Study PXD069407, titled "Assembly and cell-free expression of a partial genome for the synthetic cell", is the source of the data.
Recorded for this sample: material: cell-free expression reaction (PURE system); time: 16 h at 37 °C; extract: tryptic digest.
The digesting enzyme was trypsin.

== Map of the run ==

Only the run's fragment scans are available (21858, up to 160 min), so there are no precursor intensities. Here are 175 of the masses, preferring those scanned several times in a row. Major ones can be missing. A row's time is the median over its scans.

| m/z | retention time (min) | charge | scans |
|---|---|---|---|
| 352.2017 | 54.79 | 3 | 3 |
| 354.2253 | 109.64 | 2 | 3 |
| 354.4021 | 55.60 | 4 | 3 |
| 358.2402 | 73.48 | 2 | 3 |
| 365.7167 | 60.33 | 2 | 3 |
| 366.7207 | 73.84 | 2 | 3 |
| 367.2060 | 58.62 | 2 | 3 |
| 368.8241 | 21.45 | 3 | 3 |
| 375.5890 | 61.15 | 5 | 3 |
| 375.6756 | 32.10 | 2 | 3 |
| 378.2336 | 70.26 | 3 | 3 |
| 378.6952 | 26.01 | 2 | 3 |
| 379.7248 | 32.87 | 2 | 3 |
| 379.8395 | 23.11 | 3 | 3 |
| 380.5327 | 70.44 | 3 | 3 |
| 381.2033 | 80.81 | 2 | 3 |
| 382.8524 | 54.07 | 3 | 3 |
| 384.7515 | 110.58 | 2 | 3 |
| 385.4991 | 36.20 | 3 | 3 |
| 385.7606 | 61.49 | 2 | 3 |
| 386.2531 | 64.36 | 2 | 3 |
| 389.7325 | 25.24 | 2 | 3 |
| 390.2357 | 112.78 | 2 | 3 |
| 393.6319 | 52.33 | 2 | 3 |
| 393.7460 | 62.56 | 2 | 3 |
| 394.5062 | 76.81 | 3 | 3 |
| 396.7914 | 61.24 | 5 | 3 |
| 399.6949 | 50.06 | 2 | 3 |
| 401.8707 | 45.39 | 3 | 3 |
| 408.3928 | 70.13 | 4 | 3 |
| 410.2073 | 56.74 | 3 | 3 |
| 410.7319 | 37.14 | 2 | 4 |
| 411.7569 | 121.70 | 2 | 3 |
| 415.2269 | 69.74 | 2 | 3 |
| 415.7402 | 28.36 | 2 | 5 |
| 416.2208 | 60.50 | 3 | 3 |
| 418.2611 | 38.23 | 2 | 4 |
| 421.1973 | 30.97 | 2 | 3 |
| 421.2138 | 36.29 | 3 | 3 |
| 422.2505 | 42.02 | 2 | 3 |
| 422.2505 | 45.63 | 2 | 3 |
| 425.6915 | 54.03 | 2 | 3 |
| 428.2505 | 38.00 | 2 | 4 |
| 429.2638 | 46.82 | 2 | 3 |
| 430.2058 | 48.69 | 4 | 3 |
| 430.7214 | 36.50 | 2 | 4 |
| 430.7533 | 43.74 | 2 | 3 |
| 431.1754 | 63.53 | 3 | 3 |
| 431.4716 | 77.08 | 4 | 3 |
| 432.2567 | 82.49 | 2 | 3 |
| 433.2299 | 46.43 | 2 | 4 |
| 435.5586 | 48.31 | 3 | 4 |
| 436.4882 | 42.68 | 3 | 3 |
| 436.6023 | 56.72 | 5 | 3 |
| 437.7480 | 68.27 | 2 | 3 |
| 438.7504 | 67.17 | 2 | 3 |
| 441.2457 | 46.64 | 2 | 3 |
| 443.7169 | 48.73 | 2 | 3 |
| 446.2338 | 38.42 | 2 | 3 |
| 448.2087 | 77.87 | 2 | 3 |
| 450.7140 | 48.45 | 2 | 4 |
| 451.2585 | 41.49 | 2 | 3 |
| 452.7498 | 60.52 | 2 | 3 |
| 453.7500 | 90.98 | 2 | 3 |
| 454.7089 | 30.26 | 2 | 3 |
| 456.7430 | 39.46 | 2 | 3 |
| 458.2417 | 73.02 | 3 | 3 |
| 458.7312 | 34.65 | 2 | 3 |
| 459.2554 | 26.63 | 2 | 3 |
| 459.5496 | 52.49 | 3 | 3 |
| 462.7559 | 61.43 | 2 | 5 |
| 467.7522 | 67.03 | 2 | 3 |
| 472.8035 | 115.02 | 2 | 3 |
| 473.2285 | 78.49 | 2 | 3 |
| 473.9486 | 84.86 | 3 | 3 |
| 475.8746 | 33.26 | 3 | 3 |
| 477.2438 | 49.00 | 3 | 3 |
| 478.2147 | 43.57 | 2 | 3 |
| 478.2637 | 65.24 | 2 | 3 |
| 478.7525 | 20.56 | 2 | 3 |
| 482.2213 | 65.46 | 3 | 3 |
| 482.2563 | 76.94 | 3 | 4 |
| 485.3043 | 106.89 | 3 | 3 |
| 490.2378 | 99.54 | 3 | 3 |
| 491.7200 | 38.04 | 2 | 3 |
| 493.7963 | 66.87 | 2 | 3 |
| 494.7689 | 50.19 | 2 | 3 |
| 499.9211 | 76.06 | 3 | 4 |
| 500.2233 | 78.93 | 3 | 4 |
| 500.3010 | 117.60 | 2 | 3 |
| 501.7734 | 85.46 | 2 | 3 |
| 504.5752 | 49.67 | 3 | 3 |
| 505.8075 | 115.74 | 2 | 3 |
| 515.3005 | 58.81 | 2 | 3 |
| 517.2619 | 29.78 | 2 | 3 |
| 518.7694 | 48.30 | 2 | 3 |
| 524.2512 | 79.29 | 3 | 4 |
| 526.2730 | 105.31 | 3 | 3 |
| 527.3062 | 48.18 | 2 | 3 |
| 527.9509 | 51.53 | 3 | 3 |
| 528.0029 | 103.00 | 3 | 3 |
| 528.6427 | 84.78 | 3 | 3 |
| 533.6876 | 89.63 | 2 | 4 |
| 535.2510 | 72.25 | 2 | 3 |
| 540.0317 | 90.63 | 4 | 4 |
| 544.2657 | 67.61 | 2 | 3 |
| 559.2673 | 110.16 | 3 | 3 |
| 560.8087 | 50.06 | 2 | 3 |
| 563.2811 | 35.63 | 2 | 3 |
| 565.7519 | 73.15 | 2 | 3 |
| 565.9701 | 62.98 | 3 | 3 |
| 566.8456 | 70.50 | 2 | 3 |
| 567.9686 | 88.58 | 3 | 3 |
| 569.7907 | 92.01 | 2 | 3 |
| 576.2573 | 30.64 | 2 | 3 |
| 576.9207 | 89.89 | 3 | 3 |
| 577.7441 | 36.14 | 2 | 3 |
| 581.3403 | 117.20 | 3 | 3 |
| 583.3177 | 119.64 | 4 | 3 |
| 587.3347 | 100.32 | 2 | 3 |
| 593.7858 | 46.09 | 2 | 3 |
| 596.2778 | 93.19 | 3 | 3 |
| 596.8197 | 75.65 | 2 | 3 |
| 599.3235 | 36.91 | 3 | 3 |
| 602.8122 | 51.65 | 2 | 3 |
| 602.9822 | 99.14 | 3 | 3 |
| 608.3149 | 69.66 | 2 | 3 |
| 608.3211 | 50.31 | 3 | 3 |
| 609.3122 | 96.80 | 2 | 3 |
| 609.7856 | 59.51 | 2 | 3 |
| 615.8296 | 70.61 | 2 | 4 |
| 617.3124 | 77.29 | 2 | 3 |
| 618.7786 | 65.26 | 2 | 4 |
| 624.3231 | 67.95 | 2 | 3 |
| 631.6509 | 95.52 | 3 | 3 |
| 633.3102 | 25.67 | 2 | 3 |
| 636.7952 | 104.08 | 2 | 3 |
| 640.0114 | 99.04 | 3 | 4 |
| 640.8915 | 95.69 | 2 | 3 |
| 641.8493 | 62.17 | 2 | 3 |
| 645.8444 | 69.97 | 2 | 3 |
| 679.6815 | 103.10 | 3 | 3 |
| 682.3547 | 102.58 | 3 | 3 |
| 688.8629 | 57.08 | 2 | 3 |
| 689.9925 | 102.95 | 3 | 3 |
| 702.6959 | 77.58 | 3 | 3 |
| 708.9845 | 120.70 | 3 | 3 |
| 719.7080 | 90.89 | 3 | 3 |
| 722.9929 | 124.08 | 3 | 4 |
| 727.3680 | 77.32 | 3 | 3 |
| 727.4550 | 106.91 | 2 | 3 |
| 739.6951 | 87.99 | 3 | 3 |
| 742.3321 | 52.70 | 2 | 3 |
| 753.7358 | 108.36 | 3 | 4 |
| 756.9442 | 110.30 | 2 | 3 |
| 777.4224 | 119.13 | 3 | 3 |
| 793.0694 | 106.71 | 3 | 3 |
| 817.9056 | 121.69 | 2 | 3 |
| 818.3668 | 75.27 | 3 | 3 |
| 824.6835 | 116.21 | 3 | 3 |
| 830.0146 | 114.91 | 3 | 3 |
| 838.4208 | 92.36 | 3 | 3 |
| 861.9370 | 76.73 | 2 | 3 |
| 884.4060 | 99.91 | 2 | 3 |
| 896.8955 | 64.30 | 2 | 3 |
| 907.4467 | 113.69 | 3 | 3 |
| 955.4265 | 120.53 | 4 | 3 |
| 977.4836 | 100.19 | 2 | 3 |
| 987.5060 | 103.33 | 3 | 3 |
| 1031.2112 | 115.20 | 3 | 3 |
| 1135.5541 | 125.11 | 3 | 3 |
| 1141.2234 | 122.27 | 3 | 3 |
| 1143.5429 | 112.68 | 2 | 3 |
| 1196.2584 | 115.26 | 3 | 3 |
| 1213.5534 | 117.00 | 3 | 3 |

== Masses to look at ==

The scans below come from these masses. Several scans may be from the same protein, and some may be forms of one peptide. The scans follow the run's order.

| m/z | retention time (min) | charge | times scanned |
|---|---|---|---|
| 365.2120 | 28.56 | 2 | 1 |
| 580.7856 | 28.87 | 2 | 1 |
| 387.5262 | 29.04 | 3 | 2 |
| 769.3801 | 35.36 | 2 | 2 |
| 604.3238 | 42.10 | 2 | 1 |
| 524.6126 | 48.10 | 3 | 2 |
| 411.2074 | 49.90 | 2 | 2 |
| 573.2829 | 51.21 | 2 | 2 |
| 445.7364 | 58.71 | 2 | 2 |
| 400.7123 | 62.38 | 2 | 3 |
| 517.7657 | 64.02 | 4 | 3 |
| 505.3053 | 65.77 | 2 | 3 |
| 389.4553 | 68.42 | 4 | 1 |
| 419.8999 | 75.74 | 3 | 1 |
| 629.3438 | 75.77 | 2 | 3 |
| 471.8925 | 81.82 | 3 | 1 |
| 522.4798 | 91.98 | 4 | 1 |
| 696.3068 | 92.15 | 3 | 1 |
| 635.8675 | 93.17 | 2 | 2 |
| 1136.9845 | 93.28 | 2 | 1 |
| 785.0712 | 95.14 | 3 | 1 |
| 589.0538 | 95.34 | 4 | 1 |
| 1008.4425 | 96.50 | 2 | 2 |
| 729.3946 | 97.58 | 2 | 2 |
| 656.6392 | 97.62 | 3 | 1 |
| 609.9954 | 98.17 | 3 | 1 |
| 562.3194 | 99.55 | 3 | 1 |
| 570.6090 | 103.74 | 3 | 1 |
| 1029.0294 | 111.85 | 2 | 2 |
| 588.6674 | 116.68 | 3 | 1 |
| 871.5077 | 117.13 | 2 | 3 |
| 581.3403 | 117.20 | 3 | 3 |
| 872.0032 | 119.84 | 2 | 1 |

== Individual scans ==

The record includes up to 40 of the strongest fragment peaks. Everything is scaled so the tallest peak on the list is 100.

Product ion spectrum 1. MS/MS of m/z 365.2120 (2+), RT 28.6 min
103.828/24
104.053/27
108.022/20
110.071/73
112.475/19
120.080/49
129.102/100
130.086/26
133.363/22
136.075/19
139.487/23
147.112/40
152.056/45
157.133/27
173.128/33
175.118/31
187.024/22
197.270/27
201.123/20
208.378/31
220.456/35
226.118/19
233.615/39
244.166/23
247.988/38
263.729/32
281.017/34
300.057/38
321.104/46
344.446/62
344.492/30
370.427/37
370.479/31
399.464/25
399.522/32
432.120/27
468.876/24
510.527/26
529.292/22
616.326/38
Hits:
#1 LSGVEPK (95%)
From: Alanine--tRNA ligase (alaS, P00957, Escherichia coli)
Fragment annotation:
- 147.112: y1
- 244.166: y2
- 529.292: y5
- 616.326: y6
- 201.123: b2
- 129.102: y1-H2O
- 130.086: y1-NH3
- 173.128: a2

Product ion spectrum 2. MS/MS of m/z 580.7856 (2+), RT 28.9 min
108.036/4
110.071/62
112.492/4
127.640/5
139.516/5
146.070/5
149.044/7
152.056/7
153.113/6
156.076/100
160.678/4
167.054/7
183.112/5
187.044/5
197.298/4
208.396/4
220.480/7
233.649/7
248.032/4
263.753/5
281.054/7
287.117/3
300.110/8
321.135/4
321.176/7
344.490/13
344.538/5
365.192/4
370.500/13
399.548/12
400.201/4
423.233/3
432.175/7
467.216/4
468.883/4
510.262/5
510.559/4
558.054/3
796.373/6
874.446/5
Hits:
#1 LNHSATHLMH (98%)
From: Alanine--tRNA ligase (alaS, P00957, Escherichia coli)
Fragment annotation:
- 156.076: y1
- 287.117: y2
- 400.201: y3
- 796.373: y7
- 467.216: y8 2+
- 365.192: b3
- 874.446: b8
- 423.233: int(ATHL)
- 110.071: imm(H)

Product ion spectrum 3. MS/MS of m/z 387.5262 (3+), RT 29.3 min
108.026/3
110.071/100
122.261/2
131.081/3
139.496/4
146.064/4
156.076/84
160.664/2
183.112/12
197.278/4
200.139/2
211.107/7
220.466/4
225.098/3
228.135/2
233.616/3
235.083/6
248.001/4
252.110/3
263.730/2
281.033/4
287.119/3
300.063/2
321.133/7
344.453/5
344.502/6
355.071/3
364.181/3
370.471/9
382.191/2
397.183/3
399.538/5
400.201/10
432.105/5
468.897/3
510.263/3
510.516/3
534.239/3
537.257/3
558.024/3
Same neutral mass as scan 2, in a different charge state and at about the same time. Recurring here: that scan's y1, y2 and y3.
Hits:
#1 LNHSATHLMH (95%)
From: Alanine--tRNA ligase (alaS, P00957, Escherichia coli)
Fragment annotation:
- 156.076: y1
- 287.119: y2
- 400.201: y3
- 537.257: y4
- 228.135: b2
- 382.191: y3-H2O
- 211.107: b2-NH3
- 200.139: a2
- 225.098: int(HS)
- 252.110: int(NH)
- 397.183: int(HSAT)
- 110.071: imm(H)

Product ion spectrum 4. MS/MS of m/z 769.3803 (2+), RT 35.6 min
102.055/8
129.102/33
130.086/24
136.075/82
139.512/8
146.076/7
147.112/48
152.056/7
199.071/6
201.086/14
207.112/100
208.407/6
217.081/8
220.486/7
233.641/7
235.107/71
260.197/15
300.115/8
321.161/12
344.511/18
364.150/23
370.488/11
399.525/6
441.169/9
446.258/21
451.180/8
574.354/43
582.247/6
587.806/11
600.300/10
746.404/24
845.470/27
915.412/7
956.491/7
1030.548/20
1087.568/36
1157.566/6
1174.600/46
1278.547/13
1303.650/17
Hits:
#1 YAESGGQVGDKGELK (99%)
From: Alanine--tRNA ligase (alaS, P00957, Escherichia coli)
Fragment annotation:
- 147.112: y1
- 260.197: y2
- 446.258: y4
- 574.354: y5
- 746.404: y7
- 845.470: y8
- 1030.548: y10
- 1087.568: y11
- 1174.600: y12
- 587.806: y12 2+
- 1303.650: y13
- 235.107: b2
- 364.150: b3
- 451.180: b4
- 1278.547: b13
- 129.102: y1-H2O
- 130.086: y1-NH3
- 956.491: y9-NH3
- 1157.566: y12-NH3
- 207.112: a2
- 199.071: int(ES-H2O)
- 201.086: int(AE)
- 217.081: int(ES)
- 102.055: imm(E)
- 136.075: imm(Y)

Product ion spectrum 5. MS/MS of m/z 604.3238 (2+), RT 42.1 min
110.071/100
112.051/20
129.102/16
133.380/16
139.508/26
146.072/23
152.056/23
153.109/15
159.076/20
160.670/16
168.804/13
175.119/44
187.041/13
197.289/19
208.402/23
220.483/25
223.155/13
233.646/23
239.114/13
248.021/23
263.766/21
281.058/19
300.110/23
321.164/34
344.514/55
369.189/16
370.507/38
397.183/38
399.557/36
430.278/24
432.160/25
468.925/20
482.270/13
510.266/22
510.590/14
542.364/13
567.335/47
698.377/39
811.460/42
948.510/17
Hits:
#1 SATHLMHAALR (99%)
From: Alanine--tRNA ligase (alaS, P00957, Escherichia coli)
Fragment annotation:
- 175.119: y1
- 430.278: y4
- 567.335: y5
- 698.377: y6
- 811.460: y7
- 948.510: y8
- 159.076: b2
- 397.183: b4
- 510.266: b5
- 369.189: a4
- 482.270: a5
- 110.071: imm(H)

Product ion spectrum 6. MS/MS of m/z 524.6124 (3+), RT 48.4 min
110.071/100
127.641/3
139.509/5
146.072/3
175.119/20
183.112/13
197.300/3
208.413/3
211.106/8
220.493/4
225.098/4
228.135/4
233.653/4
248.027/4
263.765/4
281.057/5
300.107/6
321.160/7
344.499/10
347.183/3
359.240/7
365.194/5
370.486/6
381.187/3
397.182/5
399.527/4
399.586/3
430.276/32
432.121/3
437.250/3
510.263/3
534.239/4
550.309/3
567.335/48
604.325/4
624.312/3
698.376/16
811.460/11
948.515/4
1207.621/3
Against scan 5, the neutral mass is about 364.18 Da heavier. Shared peaks include scan 5's y1, y4, y5, y6, y7 and y8.
Hits:
#1 LNHSATHLMHAALR (99%)
From: Alanine--tRNA ligase (alaS, P00957, Escherichia coli)
Fragment annotation:
- 175.119: y1
- 359.240: y3
- 430.276: y4
- 567.335: y5
- 698.376: y6
- 811.460: y7
- 948.515: y8
- 1207.621: y11
- 604.325: y11 2+
- 228.135: b2
- 365.194: b3
- 624.312: b6
- 381.187: b7 2+
- 550.309: y5-NH3
- 211.106: b2-NH3
- 347.183: b3-H2O
- 225.098: int(HS)
- 397.182: int(HSAT)
- 110.071: imm(H)

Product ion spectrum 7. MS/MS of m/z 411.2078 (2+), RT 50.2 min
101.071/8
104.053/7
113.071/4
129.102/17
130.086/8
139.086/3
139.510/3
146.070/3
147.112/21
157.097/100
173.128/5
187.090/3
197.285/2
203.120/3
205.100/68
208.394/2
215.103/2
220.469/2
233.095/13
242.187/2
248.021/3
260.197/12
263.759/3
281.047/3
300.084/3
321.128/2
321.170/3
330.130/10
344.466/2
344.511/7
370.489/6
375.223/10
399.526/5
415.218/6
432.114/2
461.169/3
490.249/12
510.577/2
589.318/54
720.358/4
Hits:
#1 TMVDDLK (99%)
From: Alanine--tRNA ligase (alaS, P00957, Escherichia coli)
Fragment annotation:
- 147.112: y1
- 260.197: y2
- 375.223: y3
- 490.249: y4
- 589.318: y5
- 720.358: y6
- 233.095: b2
- 129.102: y1-H2O
- 130.086: y1-NH3
- 242.187: y2-H2O
- 205.100: a2
- 215.103: int(VD)
- 330.130: int(VDD)
- 461.169: int(MVDD)
- 104.053: imm(M)

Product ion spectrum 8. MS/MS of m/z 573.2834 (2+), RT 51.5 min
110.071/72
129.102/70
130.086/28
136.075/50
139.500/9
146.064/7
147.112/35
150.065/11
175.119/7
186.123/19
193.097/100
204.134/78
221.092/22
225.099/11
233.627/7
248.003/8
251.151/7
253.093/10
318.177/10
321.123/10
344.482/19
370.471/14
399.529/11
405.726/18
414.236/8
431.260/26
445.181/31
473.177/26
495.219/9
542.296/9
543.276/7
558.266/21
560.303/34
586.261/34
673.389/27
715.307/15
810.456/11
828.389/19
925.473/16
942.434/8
Hits:
#1 GYDHLELNGK (99%)
From: Alanine--tRNA ligase (alaS, P00957, Escherichia coli)
Fragment annotation:
- 147.112: y1
- 204.134: y2
- 318.177: y3
- 431.260: y4
- 560.303: y5
- 673.389: y6
- 405.726: y7 2+
- 925.473: y8
- 221.092: b2
- 473.177: b4
- 586.261: b5
- 715.307: b6
- 828.389: b7
- 942.434: b8
- 129.102: y1-H2O
- 130.086: y1-NH3
- 186.123: y2-H2O
- 414.236: y4-NH3
- 542.296: y5-H2O
- 543.276: y5-NH3
- 193.097: a2
- 445.181: a4
- 558.266: a5
- 225.099: int(DH-CO)
- 251.151: int(HL)
- 253.093: int(DH)
- 495.219: int(DHLE)
- 110.071: imm(H)
- 136.075: imm(Y)

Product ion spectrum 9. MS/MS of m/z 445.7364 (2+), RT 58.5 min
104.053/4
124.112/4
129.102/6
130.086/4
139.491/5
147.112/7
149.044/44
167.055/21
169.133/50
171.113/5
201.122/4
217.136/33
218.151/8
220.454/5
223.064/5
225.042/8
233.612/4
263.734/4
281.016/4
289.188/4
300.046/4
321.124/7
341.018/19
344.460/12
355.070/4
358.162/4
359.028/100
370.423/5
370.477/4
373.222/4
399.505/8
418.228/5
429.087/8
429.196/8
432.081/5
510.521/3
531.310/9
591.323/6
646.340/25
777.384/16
Hits:
#1 IMDLEAAK (99%)
From: Alanine--tRNA ligase (alaS, P00957, Escherichia coli)
Fragment annotation:
- 147.112: y1
- 218.151: y2
- 289.188: y3
- 418.228: y4
- 531.310: y5
- 646.340: y6
- 777.384: y7
- 129.102: y1-H2O
- 130.086: y1-NH3
- 201.122: y2-NH3
- 217.136: a2
- 358.162: int(DLE)
- 429.196: int(DLEA)
- 104.053: imm(M)

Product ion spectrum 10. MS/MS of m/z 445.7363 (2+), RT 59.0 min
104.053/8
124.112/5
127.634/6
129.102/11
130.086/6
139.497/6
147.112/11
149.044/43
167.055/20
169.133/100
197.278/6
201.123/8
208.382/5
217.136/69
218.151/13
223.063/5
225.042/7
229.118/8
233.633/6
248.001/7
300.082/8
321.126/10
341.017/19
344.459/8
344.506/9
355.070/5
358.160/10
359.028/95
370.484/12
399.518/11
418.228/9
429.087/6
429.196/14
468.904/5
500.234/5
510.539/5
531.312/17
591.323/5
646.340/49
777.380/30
The same precursor as scan 9. The peaks in common include that scan's y1, y2, y4, y5, y6 and y7.
Hits:
#1 IMDLEAAK (99%)
From: Alanine--tRNA ligase (alaS, P00957, Escherichia coli)
Fragment annotation:
- 147.112: y1
- 218.151: y2
- 418.228: y4
- 531.312: y5
- 646.340: y6
- 777.380: y7
- 129.102: y1-H2O
- 130.086: y1-NH3
- 201.123: y2-NH3
- 217.136: a2
- 358.160: int(DLE)
- 429.196: int(DLEA)
- 104.053: imm(M)

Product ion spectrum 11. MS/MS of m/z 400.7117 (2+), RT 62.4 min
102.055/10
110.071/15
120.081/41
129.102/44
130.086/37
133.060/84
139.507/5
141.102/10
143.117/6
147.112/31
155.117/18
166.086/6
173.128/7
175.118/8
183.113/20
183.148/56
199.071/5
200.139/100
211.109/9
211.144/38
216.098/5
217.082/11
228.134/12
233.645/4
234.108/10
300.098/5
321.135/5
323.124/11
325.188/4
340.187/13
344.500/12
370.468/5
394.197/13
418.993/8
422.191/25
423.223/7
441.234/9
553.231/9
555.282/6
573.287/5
Hits:
#1 NLPIETN (90%)
From: Alanine--tRNA ligase (alaS, P00957, Escherichia coli)
Fragment annotation:
- 133.060: y1
- 234.108: y2
- 573.287: y5
- 228.134: b2
- 325.188: b3
- 216.098: y2-H2O
- 217.082: y2-NH3
- 555.282: y5-H2O
- 211.109: b2-NH3
- 200.139: a2
- 340.187: int(PIE)
- 441.234: int(PIET)
- 102.055: imm(E)

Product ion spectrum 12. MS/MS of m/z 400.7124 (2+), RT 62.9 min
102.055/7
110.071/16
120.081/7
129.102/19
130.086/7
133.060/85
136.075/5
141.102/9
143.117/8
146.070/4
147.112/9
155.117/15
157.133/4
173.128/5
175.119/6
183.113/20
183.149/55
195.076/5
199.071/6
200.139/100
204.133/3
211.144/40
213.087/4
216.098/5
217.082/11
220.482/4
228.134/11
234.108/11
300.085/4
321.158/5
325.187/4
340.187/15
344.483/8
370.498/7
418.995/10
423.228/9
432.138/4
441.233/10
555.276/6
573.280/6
The same precursor as scan 11. Shared peaks include scan 11's b2, b3, y1, y2 and y5.
Hits:
#1 NLPIETN (90%)
From: Alanine--tRNA ligase (alaS, P00957, Escherichia coli)
Fragment annotation:
- 133.060: y1
- 234.108: y2
- 573.280: y5
- 228.134: b2
- 325.187: b3
- 216.098: y2-H2O
- 217.082: y2-NH3
- 555.276: y5-H2O
- 200.139: a2
- 183.149: int(LP-CO)
- 211.144: int(LP)
- 340.187: int(PIE)
- 441.233: int(PIET)
- 102.055: imm(E)

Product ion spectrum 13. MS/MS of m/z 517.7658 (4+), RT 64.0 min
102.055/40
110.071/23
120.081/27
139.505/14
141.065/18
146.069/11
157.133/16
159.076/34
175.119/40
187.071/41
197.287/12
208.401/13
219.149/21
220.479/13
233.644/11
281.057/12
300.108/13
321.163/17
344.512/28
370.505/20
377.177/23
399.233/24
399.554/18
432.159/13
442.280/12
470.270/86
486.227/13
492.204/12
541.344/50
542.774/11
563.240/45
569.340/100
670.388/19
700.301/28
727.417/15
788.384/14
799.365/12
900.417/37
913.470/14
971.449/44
Hits:
#1 RIEAVTGEGAIATVHADSDR (99%)
From: Alanine--tRNA ligase (alaS, P00957, Escherichia coli)
Fragment annotation:
- 175.119: y1
- 377.177: y3
- 492.204: y4
- 563.240: y5
- 700.301: y6
- 799.365: y7
- 900.417: y8
- 971.449: y9
- 486.227: y9 2+
- 542.774: y10 2+
- 399.233: b3
- 470.270: b4
- 569.340: b5
- 670.388: b6
- 727.417: b7
- 913.470: b9
- 541.344: a5
- 141.065: int(TG-H2O)
- 159.076: int(TG)
- 187.071: int(GE)
- 102.055: imm(E)
- 110.071: imm(H)

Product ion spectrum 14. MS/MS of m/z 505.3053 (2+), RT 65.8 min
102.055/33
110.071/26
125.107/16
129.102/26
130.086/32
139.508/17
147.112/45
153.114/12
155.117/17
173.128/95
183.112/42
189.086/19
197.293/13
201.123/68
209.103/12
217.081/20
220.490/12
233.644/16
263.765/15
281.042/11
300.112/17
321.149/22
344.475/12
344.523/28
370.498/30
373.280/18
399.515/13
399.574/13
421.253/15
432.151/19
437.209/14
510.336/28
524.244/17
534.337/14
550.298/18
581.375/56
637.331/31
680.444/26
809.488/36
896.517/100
Hits:
#1 LSEVAHLLK (99%)
From: Alanine--tRNA ligase (alaS, P00957, Escherichia coli)
Fragment annotation:
- 147.112: y1
- 373.280: y3
- 510.336: y4
- 581.375: y5
- 680.444: y6
- 809.488: y7
- 896.517: y8
- 201.123: b2
- 637.331: b6
- 129.102: y1-H2O
- 130.086: y1-NH3
- 183.112: b2-H2O
- 173.128: a2
- 189.086: int(SE-CO)
- 209.103: int(AH)
- 217.081: int(SE)
- 421.253: int(VAHL)
- 102.055: imm(E)
- 110.071: imm(H)

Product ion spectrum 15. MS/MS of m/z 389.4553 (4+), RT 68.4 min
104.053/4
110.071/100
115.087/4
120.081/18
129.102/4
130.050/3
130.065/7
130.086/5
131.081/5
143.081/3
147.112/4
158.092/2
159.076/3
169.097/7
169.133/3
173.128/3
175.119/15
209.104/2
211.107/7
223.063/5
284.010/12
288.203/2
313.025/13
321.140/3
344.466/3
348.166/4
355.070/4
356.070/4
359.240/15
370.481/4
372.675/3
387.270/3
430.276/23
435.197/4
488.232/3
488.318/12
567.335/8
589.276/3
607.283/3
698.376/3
Against scan 6, the neutral mass is about 17.02 Da lighter. Shared peaks include that scan's y1, y3, y4, y5 and y6. Moved by the same mass, divided by the ion's charge: that scan's b2 to 211.107, b3 to 348.166, b6 to 607.283, b7 2+ to 372.675.
Hits:
#1 LN[Ammonia-loss]HSATHLMHAALR (70%)
#2 anything else (30%)
From: Alanine--tRNA ligase (alaS, P00957, Escherichia coli), if the peptide is right
Fragment annotation:
- 175.119: y1
- 288.203: y2
- 359.240: y3
- 430.276: y4
- 567.335: y5
- 698.376: y6
- 211.107: b2
- 348.166: b3
- 435.197: b4
- 607.283: b6
- 372.675: b7 2+
- 158.092: y1-NH3
- 589.276: b6-H2O
- 115.087: int(AA-CO)
- 131.081: int(SA-CO)
- 143.081: int(AA)
- 159.076: int(SA)
- 209.104: int(HA)
- 104.053: imm(M)
- 110.071: imm(H)

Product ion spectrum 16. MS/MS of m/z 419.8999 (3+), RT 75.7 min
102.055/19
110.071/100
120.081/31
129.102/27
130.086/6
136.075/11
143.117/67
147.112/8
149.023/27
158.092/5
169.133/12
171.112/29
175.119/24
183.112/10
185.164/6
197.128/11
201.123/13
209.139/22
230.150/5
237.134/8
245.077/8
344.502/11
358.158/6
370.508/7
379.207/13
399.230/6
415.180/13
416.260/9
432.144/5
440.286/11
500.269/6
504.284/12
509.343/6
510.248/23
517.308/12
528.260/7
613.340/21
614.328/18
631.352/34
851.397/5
Hits:
#1 AVEDLVNTQIR (99%)
From: Alanine--tRNA ligase (alaS, P00957, Escherichia coli)
Fragment annotation:
- 175.119: y1
- 416.260: y3
- 517.308: y4
- 631.352: y5
- 171.112: b2
- 415.180: b4
- 528.260: b5
- 158.092: y1-NH3
- 399.230: y3-NH3
- 613.340: y5-H2O
- 614.328: y5-NH3
- 510.248: b5-H2O
- 143.117: a2
- 500.269: a5
- 358.158: int(EDL)
- 102.055: imm(E)

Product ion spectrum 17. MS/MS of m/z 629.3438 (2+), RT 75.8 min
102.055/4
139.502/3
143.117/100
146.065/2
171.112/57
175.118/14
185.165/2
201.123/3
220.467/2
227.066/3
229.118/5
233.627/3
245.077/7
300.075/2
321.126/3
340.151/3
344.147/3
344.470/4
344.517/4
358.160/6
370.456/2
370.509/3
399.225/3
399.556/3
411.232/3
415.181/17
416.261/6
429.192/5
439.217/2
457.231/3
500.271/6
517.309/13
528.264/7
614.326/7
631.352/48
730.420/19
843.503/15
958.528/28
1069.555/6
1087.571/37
Same neutral mass as scan 16, at another charge and at about the same time. The peaks in common include that scan's b2, b4, b5, y1, y3, y4 and y5.
Hits:
#1 AVEDLVNTQIR (99%)
From: Alanine--tRNA ligase (alaS, P00957, Escherichia coli)
Fragment annotation:
- 175.118: y1
- 416.261: y3
- 517.309: y4
- 631.352: y5
- 730.420: y6
- 843.503: y7
- 958.528: y8
- 1087.571: y9
- 171.112: b2
- 415.181: b4
- 528.264: b5
- 614.326: y5-NH3
- 1069.555: y9-H2O
- 143.117: a2
- 500.271: a5
- 201.123: int(VE-CO)
- 227.066: int(ED-H2O)
- 229.118: int(VE)
- 245.077: int(ED)
- 340.151: int(EDL-H2O)
- 344.147: int(VED)
- 358.160: int(EDL)
- 457.231: int(VEDL)
- 102.055: imm(E)

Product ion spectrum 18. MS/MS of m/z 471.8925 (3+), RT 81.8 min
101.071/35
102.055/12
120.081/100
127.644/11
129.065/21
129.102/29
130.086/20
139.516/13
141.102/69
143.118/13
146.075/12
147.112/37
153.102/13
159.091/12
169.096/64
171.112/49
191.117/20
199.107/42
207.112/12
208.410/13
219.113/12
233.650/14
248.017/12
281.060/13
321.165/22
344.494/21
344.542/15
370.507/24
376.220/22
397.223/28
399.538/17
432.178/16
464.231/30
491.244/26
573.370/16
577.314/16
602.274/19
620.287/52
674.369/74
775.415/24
Hits:
#1 GANFSFAVEDTQK (90%)
From: Alanine--tRNA ligase (alaS, P00957, Escherichia coli)
Fragment annotation:
- 147.112: y1
- 376.220: y3
- 491.244: y4
- 620.287: y5
- 129.065: b2
- 129.102: y1-H2O
- 130.086: y1-NH3
- 602.274: y5-H2O
- 101.071: a2
- 102.055: imm(E)
- 120.081: imm(F)
Probably co-isolated: APTPLWMK/2 at m/z 472.26, with b2 169.096, y3 464.231, y4 577.314, y5 674.369, y6 775.415

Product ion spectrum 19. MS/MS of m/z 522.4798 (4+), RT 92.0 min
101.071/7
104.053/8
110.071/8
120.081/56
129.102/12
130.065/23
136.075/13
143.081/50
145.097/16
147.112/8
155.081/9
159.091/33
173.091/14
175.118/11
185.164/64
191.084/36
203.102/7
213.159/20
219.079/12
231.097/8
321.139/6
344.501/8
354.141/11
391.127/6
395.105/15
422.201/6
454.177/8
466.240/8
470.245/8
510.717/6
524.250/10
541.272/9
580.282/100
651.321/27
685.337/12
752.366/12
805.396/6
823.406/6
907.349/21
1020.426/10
Hits:
#1 VLSMGDFSTELC[Cysteinyl]GGTHASR (40%)
#2 anything else (60%)
From: Alanine--tRNA ligase (alaS, P00957, Escherichia coli), if the peptide is right
Fragment annotation:
- 175.118: y1
- 470.245: y4
- 685.337: y7
- 907.349: y8
- 454.177: y8 2+
- 1020.426: y9
- 510.717: y9 2+
- 213.159: b2
- 185.164: a2
- 391.127: int(SMGD)
- 104.053: imm(M)
- 110.071: imm(H)
- 120.081: imm(F)

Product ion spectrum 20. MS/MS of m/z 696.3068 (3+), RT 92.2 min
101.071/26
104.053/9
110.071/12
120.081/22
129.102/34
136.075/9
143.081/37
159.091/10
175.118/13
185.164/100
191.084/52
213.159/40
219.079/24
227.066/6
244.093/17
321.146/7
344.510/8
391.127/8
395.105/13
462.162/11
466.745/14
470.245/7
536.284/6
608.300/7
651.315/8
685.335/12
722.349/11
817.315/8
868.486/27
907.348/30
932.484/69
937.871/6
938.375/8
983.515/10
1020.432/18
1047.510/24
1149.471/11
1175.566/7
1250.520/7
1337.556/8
Hits:
#1 VLSMGDFSTELC[Cysteinyl]GGTHASR (90%)
From: Alanine--tRNA ligase (alaS, P00957, Escherichia coli)
Fragment annotation:
- 175.118: y1
- 470.245: y4
- 685.335: y7
- 907.348: y8
- 1020.432: y9
- 1149.471: y10
- 1250.520: y11
- 1337.556: y12
- 937.871: y17 2+
- 213.159: b2
- 185.164: a2
- 391.127: int(SMGD)
- 104.053: imm(M)
- 110.071: imm(H)
- 120.081: imm(F)
- 938.375: y17 2+ M+1

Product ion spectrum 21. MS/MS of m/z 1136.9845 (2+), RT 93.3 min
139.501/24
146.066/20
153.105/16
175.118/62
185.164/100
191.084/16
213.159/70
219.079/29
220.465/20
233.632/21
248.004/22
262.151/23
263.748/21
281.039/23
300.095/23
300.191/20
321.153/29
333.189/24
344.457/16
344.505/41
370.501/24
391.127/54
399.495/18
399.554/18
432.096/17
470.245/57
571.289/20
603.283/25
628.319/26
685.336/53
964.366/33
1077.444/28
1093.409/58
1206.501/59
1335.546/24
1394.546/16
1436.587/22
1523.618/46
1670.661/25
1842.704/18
Relative to scan 20, this peptide measures about 186.06 Da heavier. The peaks in common include that scan's b2, y1, y4 and y7. Moved by the same mass: that scan's y8 to 1093.409, y9 to 1206.501, y10 to 1335.546, y11 to 1436.587, y12 to 1523.618.
Hits:
#1 VLSMGDFSTELC[Glutathione]GGTHASR (90%)
From: Alanine--tRNA ligase (alaS, P00957, Escherichia coli)
Fragment annotation:
- 175.118: y1
- 262.151: y2
- 333.189: y3
- 470.245: y4
- 571.289: y5
- 628.319: y6
- 685.336: y7
- 1093.409: y8
- 1206.501: y9
- 1335.546: y10
- 1436.587: y11
- 1523.618: y12
- 1670.661: y13
- 1842.704: y15
- 213.159: b2
- 300.191: b3
- 603.283: b6
- 185.164: a2
- 191.084: int(SM-CO)
- 219.079: int(SM)
- 391.127: int(SMGD)

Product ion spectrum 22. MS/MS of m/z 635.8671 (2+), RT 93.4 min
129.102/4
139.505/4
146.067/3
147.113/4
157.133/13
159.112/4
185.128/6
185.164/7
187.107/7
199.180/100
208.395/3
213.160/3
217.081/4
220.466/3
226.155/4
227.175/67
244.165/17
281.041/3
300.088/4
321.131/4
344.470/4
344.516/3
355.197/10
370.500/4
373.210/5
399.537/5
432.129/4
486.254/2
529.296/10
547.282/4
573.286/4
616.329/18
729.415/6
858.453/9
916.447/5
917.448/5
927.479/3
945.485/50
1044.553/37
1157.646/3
Relative to scan 1, this peptide measures about 541.31 Da heavier. Shared peaks include that scan's y1, y2, y5 and y6.
Hits:
#1 LLVSELSGVEPK (99%)
From: Alanine--tRNA ligase (alaS, P00957, Escherichia coli)
Fragment annotation:
- 147.113: y1
- 244.165: y2
- 373.210: y3
- 529.296: y5
- 616.329: y6
- 729.415: y7
- 858.453: y8
- 945.485: y9
- 1044.553: y10
- 1157.646: y11
- 227.175: b2
- 129.102: y1-H2O
- 226.155: y2-H2O
- 355.197: y3-H2O
- 927.479: y9-H2O
- 199.180: a2
- 159.112: int(VS-CO)
- 185.164: int(LV-CO)
- 187.107: int(VS)
- 213.160: int(LV)
- 217.081: int(SE)

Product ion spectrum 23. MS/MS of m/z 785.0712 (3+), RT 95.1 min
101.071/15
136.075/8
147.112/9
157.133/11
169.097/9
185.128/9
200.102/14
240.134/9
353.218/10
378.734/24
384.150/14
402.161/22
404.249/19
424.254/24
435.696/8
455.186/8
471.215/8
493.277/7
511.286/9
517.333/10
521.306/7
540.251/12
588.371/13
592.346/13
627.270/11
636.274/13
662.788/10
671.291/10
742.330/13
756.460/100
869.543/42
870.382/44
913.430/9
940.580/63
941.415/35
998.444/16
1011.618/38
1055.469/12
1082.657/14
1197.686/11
Hits:
#1 GGGRPDMAQAGGTDAAALPAALASVK (99%)
From: Alanine--tRNA ligase (alaS, P00957, Escherichia coli)
Fragment annotation:
- 147.112: y1
- 404.249: y4
- 517.333: y5
- 588.371: y6
- 756.460: y8
- 378.734: y8 2+
- 869.543: y9
- 940.580: y10
- 1011.618: y11
- 1082.657: y12
- 1197.686: y13
- 540.251: b6
- 671.291: b7
- 742.330: b8
- 870.382: b9
- 435.696: b9 2+
- 941.415: b10
- 471.215: b10 2+
- 998.444: b11
- 1055.469: b12
- 636.274: b14 2+
- 627.270: b14-H2O 2+
- 662.788: b15-H2O 2+
- 913.430: a10
- 157.133: int(AL-CO)
- 169.097: int(PA)
- 185.128: int(AL)
- 200.102: int(AQ)
- 240.134: int(PAA)
- 353.218: int(AALP)
- 424.254: int(PAALA)
- 511.286: int(PAALAS)
- 101.071: imm(Q)

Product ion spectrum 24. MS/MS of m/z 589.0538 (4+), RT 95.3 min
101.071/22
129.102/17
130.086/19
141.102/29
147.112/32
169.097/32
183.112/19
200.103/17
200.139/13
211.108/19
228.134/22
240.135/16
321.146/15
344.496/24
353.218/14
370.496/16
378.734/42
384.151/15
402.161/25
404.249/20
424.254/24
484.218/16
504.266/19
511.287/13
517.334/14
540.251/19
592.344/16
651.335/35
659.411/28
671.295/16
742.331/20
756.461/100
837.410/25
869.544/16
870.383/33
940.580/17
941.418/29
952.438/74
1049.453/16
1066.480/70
Same neutral mass as scan 23, at another charge and at about the same time. Shared peaks include scan 23's b10, y1, y4, y5, y8, y8 2+, y9 and y10.
Hits:
#1 GGGRPDMAQAGGTDAAALPAALASVK (90%)
From: Alanine--tRNA ligase (alaS, P00957, Escherichia coli)
Fragment annotation:
- 147.112: y1
- 404.249: y4
- 517.334: y5
- 659.411: y7
- 756.461: y8
- 378.734: y8 2+
- 869.544: y9
- 940.580: y10
- 540.251: b6
- 671.295: b7
- 742.331: b8
- 870.383: b9
- 941.418: b10
- 129.102: y1-H2O
- 130.086: y1-NH3
- 240.135: int(PAA)
- 353.218: int(AALP)
- 424.254: int(PAALA)
- 511.287: int(PAALAS)
- 101.071: imm(Q)

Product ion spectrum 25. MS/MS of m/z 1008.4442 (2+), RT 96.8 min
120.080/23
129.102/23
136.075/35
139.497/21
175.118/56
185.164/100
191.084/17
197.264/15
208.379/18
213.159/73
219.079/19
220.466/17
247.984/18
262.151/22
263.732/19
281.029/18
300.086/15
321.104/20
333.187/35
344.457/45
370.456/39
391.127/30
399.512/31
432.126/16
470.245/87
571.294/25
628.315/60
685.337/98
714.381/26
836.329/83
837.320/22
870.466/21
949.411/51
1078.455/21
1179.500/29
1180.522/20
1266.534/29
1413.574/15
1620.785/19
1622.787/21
Against scan 20, the neutral mass is about 71.02 Da lighter. Shared peaks include that scan's b2, y1, y4 and y7. Moved by the same mass: that scan's y8 to 836.329, y9 to 949.411, y10 to 1078.455, y11 to 1179.500, y12 to 1266.534.
Hits:
#1 VLSMGDFSTELC[Trioxidation]GGTHASR (90%)
From: Alanine--tRNA ligase (alaS, P00957, Escherichia coli)
Fragment annotation:
- 175.118: y1
- 262.151: y2
- 333.187: y3
- 470.245: y4
- 571.294: y5
- 628.315: y6
- 685.337: y7
- 836.329: y8
- 949.411: y9
- 1078.455: y10
- 1179.500: y11
- 1266.534: y12
- 213.159: b2
- 185.164: a2
- 191.084: int(SM-CO)
- 219.079: int(SM)
- 391.127: int(SMGD)
- 120.080: imm(F)

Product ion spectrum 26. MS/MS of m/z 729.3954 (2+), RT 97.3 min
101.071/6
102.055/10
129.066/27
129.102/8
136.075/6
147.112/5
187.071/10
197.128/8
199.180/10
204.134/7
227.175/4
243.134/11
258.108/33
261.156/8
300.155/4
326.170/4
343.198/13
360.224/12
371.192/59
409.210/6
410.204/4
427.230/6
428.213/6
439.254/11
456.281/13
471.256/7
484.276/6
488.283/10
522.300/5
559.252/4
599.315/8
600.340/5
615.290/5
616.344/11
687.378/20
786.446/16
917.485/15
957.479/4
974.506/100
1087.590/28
Hits:
#1 AGELIGMVAQQVGGK (99%)
From: Alanine--tRNA ligase (alaS, P00957, Escherichia coli)
Fragment annotation:
- 147.112: y1
- 204.134: y2
- 261.156: y3
- 360.224: y4
- 488.283: y5
- 616.344: y6
- 687.378: y7
- 786.446: y8
- 917.485: y9
- 974.506: y10
- 1087.590: y11
- 129.066: b2
- 258.108: b3
- 371.192: b4
- 484.276: b5
- 129.102: y1-H2O
- 343.198: y4-NH3
- 471.256: y5-NH3
- 599.315: y6-NH3
- 957.479: y10-NH3
- 101.071: a2
- 456.281: a5
- 187.071: int(GE)
- 199.180: int(LI-CO)
- 227.175: int(LI)
- 243.134: int(EL)
- 300.155: int(GEL)
- 427.230: int(VAQQ)
- 102.055: imm(E)

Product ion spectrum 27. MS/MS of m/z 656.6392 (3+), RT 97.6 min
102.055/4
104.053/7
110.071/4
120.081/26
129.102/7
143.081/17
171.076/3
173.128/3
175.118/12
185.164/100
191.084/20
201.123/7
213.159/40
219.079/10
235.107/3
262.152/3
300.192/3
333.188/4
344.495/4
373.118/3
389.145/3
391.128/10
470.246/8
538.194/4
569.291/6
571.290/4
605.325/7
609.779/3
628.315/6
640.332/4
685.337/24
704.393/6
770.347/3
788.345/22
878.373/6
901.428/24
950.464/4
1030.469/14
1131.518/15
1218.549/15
Compared with scan 25, the neutral mass is about 47.98 Da lighter. Recurring here: scan 25's b2, y1, y2, y3, y4, y5, y6 and y7. Shifted by that mass: scan 25's y8 to 788.345, y9 to 901.428, y10 to 1030.469, y11 to 1131.518, y12 to 1218.549.
Hits:
#1 VLSMGDFSTELCGGTHASR (99%)
From: Alanine--tRNA ligase (alaS, P00957, Escherichia coli)
Fragment annotation:
- 175.118: y1
- 262.152: y2
- 333.188: y3
- 470.246: y4
- 571.290: y5
- 628.315: y6
- 685.337: y7
- 788.345: y8
- 901.428: y9
- 1030.469: y10
- 1131.518: y11
- 1218.549: y12
- 609.779: y12 2+
- 878.373: y17 2+
- 213.159: b2
- 300.192: b3
- 185.164: a2
- 173.128: int(LS-CO)
- 191.084: int(SM-CO)
- 201.123: int(LS)
- 219.079: int(SM)
- 235.107: int(FS)
- 391.128: int(SMGD)
- 102.055: imm(E)
- 104.053: imm(M)
- 110.071: imm(H)
- 120.081: imm(F)

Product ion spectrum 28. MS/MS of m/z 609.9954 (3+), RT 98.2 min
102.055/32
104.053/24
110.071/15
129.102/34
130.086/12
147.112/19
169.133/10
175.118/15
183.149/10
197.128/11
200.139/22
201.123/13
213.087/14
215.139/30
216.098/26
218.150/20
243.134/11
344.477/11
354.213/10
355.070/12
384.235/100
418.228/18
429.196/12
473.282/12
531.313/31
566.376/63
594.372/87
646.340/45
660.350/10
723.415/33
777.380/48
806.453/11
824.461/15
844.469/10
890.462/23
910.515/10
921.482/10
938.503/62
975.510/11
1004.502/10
Relative to scan 9, this peptide measures about 937.51 Da heavier. Recurring here: scan 9's y1, y2, y4, y5, y6 and y7.
Hits:
#1 RNLPIETNIMDLEAAK (99%)
From: Alanine--tRNA ligase (alaS, P00957, Escherichia coli)
Fragment annotation:
- 147.112: y1
- 218.150: y2
- 418.228: y4
- 531.313: y5
- 646.340: y6
- 777.380: y7
- 890.462: y8
- 1004.502: y9
- 384.235: b3
- 594.372: b5
- 723.415: b6
- 824.461: b7
- 938.503: b8
- 129.102: y1-H2O
- 130.086: y1-NH3
- 200.139: y2-H2O
- 201.123: y2-NH3
- 806.453: b7-H2O
- 921.482: b8-NH3
- 566.376: a5
- 910.515: a8
- 215.139: int(IE-CO)
- 216.098: int(TN)
- 243.134: int(IE)
- 429.196: int(DLEA)
- 102.055: imm(E)
- 104.053: imm(M)

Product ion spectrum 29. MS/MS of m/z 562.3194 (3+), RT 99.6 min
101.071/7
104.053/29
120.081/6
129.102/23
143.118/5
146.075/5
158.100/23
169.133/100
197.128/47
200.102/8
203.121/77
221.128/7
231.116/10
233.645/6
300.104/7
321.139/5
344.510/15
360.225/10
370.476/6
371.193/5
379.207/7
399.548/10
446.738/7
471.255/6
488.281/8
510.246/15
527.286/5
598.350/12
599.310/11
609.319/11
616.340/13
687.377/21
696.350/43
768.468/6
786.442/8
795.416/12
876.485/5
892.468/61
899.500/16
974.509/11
Relative to scan 26, this peptide measures about 227.16 Da heavier. Shared peaks include that scan's y4, y5, y6, y7, y8 and y10. Moved by the same mass: that scan's b4 to 598.350 (b6 here).
Hits:
#1 VKAGELIGMVAQQVGGK (99%)
From: Alanine--tRNA ligase (alaS, P00957, Escherichia coli)
Fragment annotation:
- 360.225: y4
- 488.281: y5
- 616.340: y6
- 687.377: y7
- 786.442: y8
- 974.509: y10
- 598.350: b6
- 768.468: b8
- 899.500: b9
- 129.102: y1-H2O
- 471.255: y5-NH3
- 599.310: y6-NH3
- 371.193: int(AGEL)
- 101.071: imm(Q)
- 104.053: imm(M)

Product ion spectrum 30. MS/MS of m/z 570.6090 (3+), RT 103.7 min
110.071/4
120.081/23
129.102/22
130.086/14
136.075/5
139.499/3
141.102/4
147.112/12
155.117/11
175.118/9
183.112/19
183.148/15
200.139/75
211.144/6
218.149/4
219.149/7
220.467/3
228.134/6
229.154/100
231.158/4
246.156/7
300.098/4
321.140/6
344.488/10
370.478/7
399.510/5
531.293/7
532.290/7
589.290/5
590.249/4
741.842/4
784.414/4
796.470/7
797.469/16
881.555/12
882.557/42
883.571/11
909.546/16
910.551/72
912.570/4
Hits:
#1 NLPIETNIMDLEAAK with a calcium ion in place of two protons (+37.947 Da) (unlocalised) (40%)
#2 anything else (60%)
From: Alanine--tRNA ligase (alaS, P00957, Escherichia coli), if the peptide is right
Fragment annotation:
- 147.112: y1
- 218.149: y2
- 741.842: y13 2+
- 228.134: b2
- 129.102: y1-H2O
- 130.086: y1-NH3
- 200.139: a2

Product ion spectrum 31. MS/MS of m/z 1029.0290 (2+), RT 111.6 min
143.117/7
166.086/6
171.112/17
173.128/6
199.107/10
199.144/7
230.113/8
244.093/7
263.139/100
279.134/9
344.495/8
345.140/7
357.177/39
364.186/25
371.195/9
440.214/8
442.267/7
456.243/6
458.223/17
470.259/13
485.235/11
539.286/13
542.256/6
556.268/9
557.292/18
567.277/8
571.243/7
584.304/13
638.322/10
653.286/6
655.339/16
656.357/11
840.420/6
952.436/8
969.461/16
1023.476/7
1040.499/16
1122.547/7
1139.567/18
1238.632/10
Hits:
#1 AVDAINAGQEAVVVLDQTPF (99%)
From: Alanine--tRNA ligase (alaS, P00957, Escherichia coli)
Fragment annotation:
- 166.086: y1
- 263.139: y2
- 364.186: y3
- 171.112: b2
- 357.177: b4
- 470.259: b5
- 584.304: b6
- 655.339: b7
- 840.420: b9
- 969.461: b10
- 1040.499: b11
- 1139.567: b12
- 1238.632: b13
- 567.277: b6-NH3
- 952.436: b10-NH3
- 1023.476: b11-NH3
- 1122.547: b12-NH3
- 143.117: a2
- 442.267: a5
- 199.107: int(TP)
- 199.144: int(VV)
- 230.113: int(QT)
- 244.093: int(DQ)
- 345.140: int(DQT)
- 456.243: int(VLDQ)
- 458.223: int(LDQT)

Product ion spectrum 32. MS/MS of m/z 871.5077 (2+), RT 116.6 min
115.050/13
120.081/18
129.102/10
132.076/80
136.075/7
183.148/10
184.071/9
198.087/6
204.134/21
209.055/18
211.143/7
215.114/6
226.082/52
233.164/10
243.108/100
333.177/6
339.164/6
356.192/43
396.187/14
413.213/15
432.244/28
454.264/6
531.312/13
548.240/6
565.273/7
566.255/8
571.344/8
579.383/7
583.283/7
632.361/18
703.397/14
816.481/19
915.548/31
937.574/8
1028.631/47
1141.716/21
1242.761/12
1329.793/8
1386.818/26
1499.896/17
Hits:
#1 NQLGSTIIVLATVVEGK (99%)
From: Alanine--tRNA ligase (alaS, P00957, Escherichia coli)
Fragment annotation:
- 204.134: y2
- 333.177: y3
- 432.244: y4
- 531.312: y5
- 632.361: y6
- 703.397: y7
- 816.481: y8
- 915.548: y9
- 1028.631: y10
- 1141.716: y11
- 1242.761: y12
- 1329.793: y13
- 1386.818: y14
- 1499.896: y15
- 243.108: b2
- 356.192: b3
- 413.213: b4
- 129.102: y1-H2O
- 226.082: b2-NH3
- 339.164: b3-NH3
- 396.187: b4-NH3
- 583.283: b6-H2O
- 215.114: a2

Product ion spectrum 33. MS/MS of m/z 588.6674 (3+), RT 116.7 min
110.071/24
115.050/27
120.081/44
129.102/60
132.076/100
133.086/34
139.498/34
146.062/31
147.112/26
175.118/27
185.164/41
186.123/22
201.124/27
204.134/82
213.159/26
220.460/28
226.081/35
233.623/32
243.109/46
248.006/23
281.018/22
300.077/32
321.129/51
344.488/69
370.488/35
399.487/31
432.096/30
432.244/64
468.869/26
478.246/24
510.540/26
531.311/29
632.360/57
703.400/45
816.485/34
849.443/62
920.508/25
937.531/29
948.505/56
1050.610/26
Hits: not identified

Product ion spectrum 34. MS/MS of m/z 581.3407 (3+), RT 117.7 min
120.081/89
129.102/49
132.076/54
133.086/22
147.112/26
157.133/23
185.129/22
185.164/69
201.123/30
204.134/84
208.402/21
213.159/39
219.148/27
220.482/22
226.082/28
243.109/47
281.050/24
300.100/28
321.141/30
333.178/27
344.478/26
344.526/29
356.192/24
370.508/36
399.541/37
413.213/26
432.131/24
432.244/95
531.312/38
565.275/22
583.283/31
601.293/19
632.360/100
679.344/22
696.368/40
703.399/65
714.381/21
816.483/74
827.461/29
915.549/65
Same neutral mass as scan 32, in a different charge state. Shared peaks include that scan's y2, y3, y4, y5, y6, y7, y8 and y9.
Hits:
#1 NQLGSTIIVLATVVEGK (99%)
From: Alanine--tRNA ligase (alaS, P00957, Escherichia coli)
Fragment annotation:
- 147.112: y1
- 204.134: y2
- 333.178: y3
- 432.244: y4
- 531.312: y5
- 632.360: y6
- 703.399: y7
- 816.483: y8
- 915.549: y9
- 243.109: b2
- 356.192: b3
- 413.213: b4
- 601.293: b6
- 714.381: b7
- 827.461: b8
- 129.102: y1-H2O
- 226.082: b2-NH3
- 583.283: b6-H2O
- 696.368: b7-H2O
- 157.133: int(LA-CO)
- 185.129: int(LA)
- 185.164: int(IV-CO)
- 201.123: int(TV)
- 213.159: int(IV)

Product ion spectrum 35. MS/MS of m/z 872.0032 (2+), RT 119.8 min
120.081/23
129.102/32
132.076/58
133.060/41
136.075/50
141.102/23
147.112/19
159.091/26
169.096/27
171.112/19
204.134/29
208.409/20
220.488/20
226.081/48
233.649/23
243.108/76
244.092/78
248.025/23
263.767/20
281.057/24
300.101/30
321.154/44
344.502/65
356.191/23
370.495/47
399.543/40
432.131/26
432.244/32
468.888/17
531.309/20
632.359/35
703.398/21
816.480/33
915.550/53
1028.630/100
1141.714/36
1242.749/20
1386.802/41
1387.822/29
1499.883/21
Hits:
#1 NQLGSTIIVLATVVEGK with an M+1 precursor (90%)
From: Alanine--tRNA ligase (alaS, P00957, Escherichia coli)
Fragment annotation:
- 147.112: y1
- 204.134: y2
- 432.244: y4
- 531.309: y5
- 632.359: y6
- 703.398: y7
- 816.480: y8
- 915.550: y9
- 1028.630: y10
- 1141.714: y11
- 1242.749: y12
- 1386.802: y14
- 1499.883: y15
- 243.108: b2
- 356.191: b3
- 129.102: y1-H2O
- 226.081: b2-NH3
- 171.112: int(LG)

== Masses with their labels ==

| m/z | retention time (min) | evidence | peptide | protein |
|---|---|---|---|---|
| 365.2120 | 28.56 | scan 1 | LSGVEPK | alaS |
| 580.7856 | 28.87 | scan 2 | LNHSATHLMH | alaS |
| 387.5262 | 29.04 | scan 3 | LNHSATHLMH | alaS |
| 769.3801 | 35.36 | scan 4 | YAESGGQVGDKGELK | alaS |
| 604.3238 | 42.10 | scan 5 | SATHLMHAALR | alaS |
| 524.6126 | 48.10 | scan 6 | LNHSATHLMHAALR | alaS |
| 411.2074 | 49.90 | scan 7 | TMVDDLK | alaS |
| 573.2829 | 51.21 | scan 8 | GYDHLELNGK | alaS |
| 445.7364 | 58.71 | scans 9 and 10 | IMDLEAAK | alaS |
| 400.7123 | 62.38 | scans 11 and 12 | NLPIETN | alaS |
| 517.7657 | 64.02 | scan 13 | RIEAVTGEGAIATVHADSDR | alaS |
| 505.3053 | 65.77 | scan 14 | LSEVAHLLK | alaS |
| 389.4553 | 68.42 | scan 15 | LN[Ammonia-loss]HSATHLMHAALR (uncertain) | alaS, if the peptide is right |
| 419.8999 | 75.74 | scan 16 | AVEDLVNTQIR | alaS |
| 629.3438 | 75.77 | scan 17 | AVEDLVNTQIR | alaS |
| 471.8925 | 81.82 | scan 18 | GANFSFAVEDTQK | alaS |
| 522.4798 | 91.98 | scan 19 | VLSMGDFSTELC[Cysteinyl]GGTHASR (only a guess) | alaS, if the peptide is right |
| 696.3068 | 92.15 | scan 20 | VLSMGDFSTELC[Cysteinyl]GGTHASR | alaS |
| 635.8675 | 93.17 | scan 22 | LLVSELSGVEPK | alaS |
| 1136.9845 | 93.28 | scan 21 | VLSMGDFSTELC[Glutathione]GGTHASR | alaS |
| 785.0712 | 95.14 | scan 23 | GGGRPDMAQAGGTDAAALPAALASVK | alaS |
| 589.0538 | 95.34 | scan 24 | GGGRPDMAQAGGTDAAALPAALASVK | alaS |
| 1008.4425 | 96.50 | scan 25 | VLSMGDFSTELC[Trioxidation]GGTHASR | alaS |
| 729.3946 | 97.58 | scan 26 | AGELIGMVAQQVGGK | alaS |
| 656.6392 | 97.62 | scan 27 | VLSMGDFSTELCGGTHASR | alaS |
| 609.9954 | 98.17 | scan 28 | RNLPIETNIMDLEAAK | alaS |
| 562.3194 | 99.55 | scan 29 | VKAGELIGMVAQQVGGK | alaS |
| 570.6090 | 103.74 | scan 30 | NLPIETNIMDLEAAK, carrying a calcium ion in place of two protons (+37.947 Da) at an undetermined site (only a guess) | alaS, if the peptide is right |
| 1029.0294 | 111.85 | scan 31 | AVDAINAGQEAVVVLDQTPF | alaS |
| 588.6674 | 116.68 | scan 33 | unknown | - |
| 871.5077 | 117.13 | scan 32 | NQLGSTIIVLATVVEGK | alaS |
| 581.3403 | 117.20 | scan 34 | NQLGSTIIVLATVVEGK | alaS |
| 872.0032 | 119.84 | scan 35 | NQLGSTIIVLATVVEGK with an M+1 precursor | alaS |

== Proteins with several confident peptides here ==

- Scans 1, 2, 3, 4, 5, 6, 7, 8, 9, 10, 11, 12, 13, 14, 16, 17, 18, 20, 21, 22, 23, 24, 25, 26, 27, 28, 29, 31, 32, 34 and 35: 21 peptides of Alanine--tRNA ligase (alaS, P00957, Escherichia coli). These scans cover residues 460-469, 479-526, 562-575, 611-637, 655-673, 694-722, 773-784, 788-811 and 826-868 of its 876 residues. Scans 15, 19 and 30 may belong here too.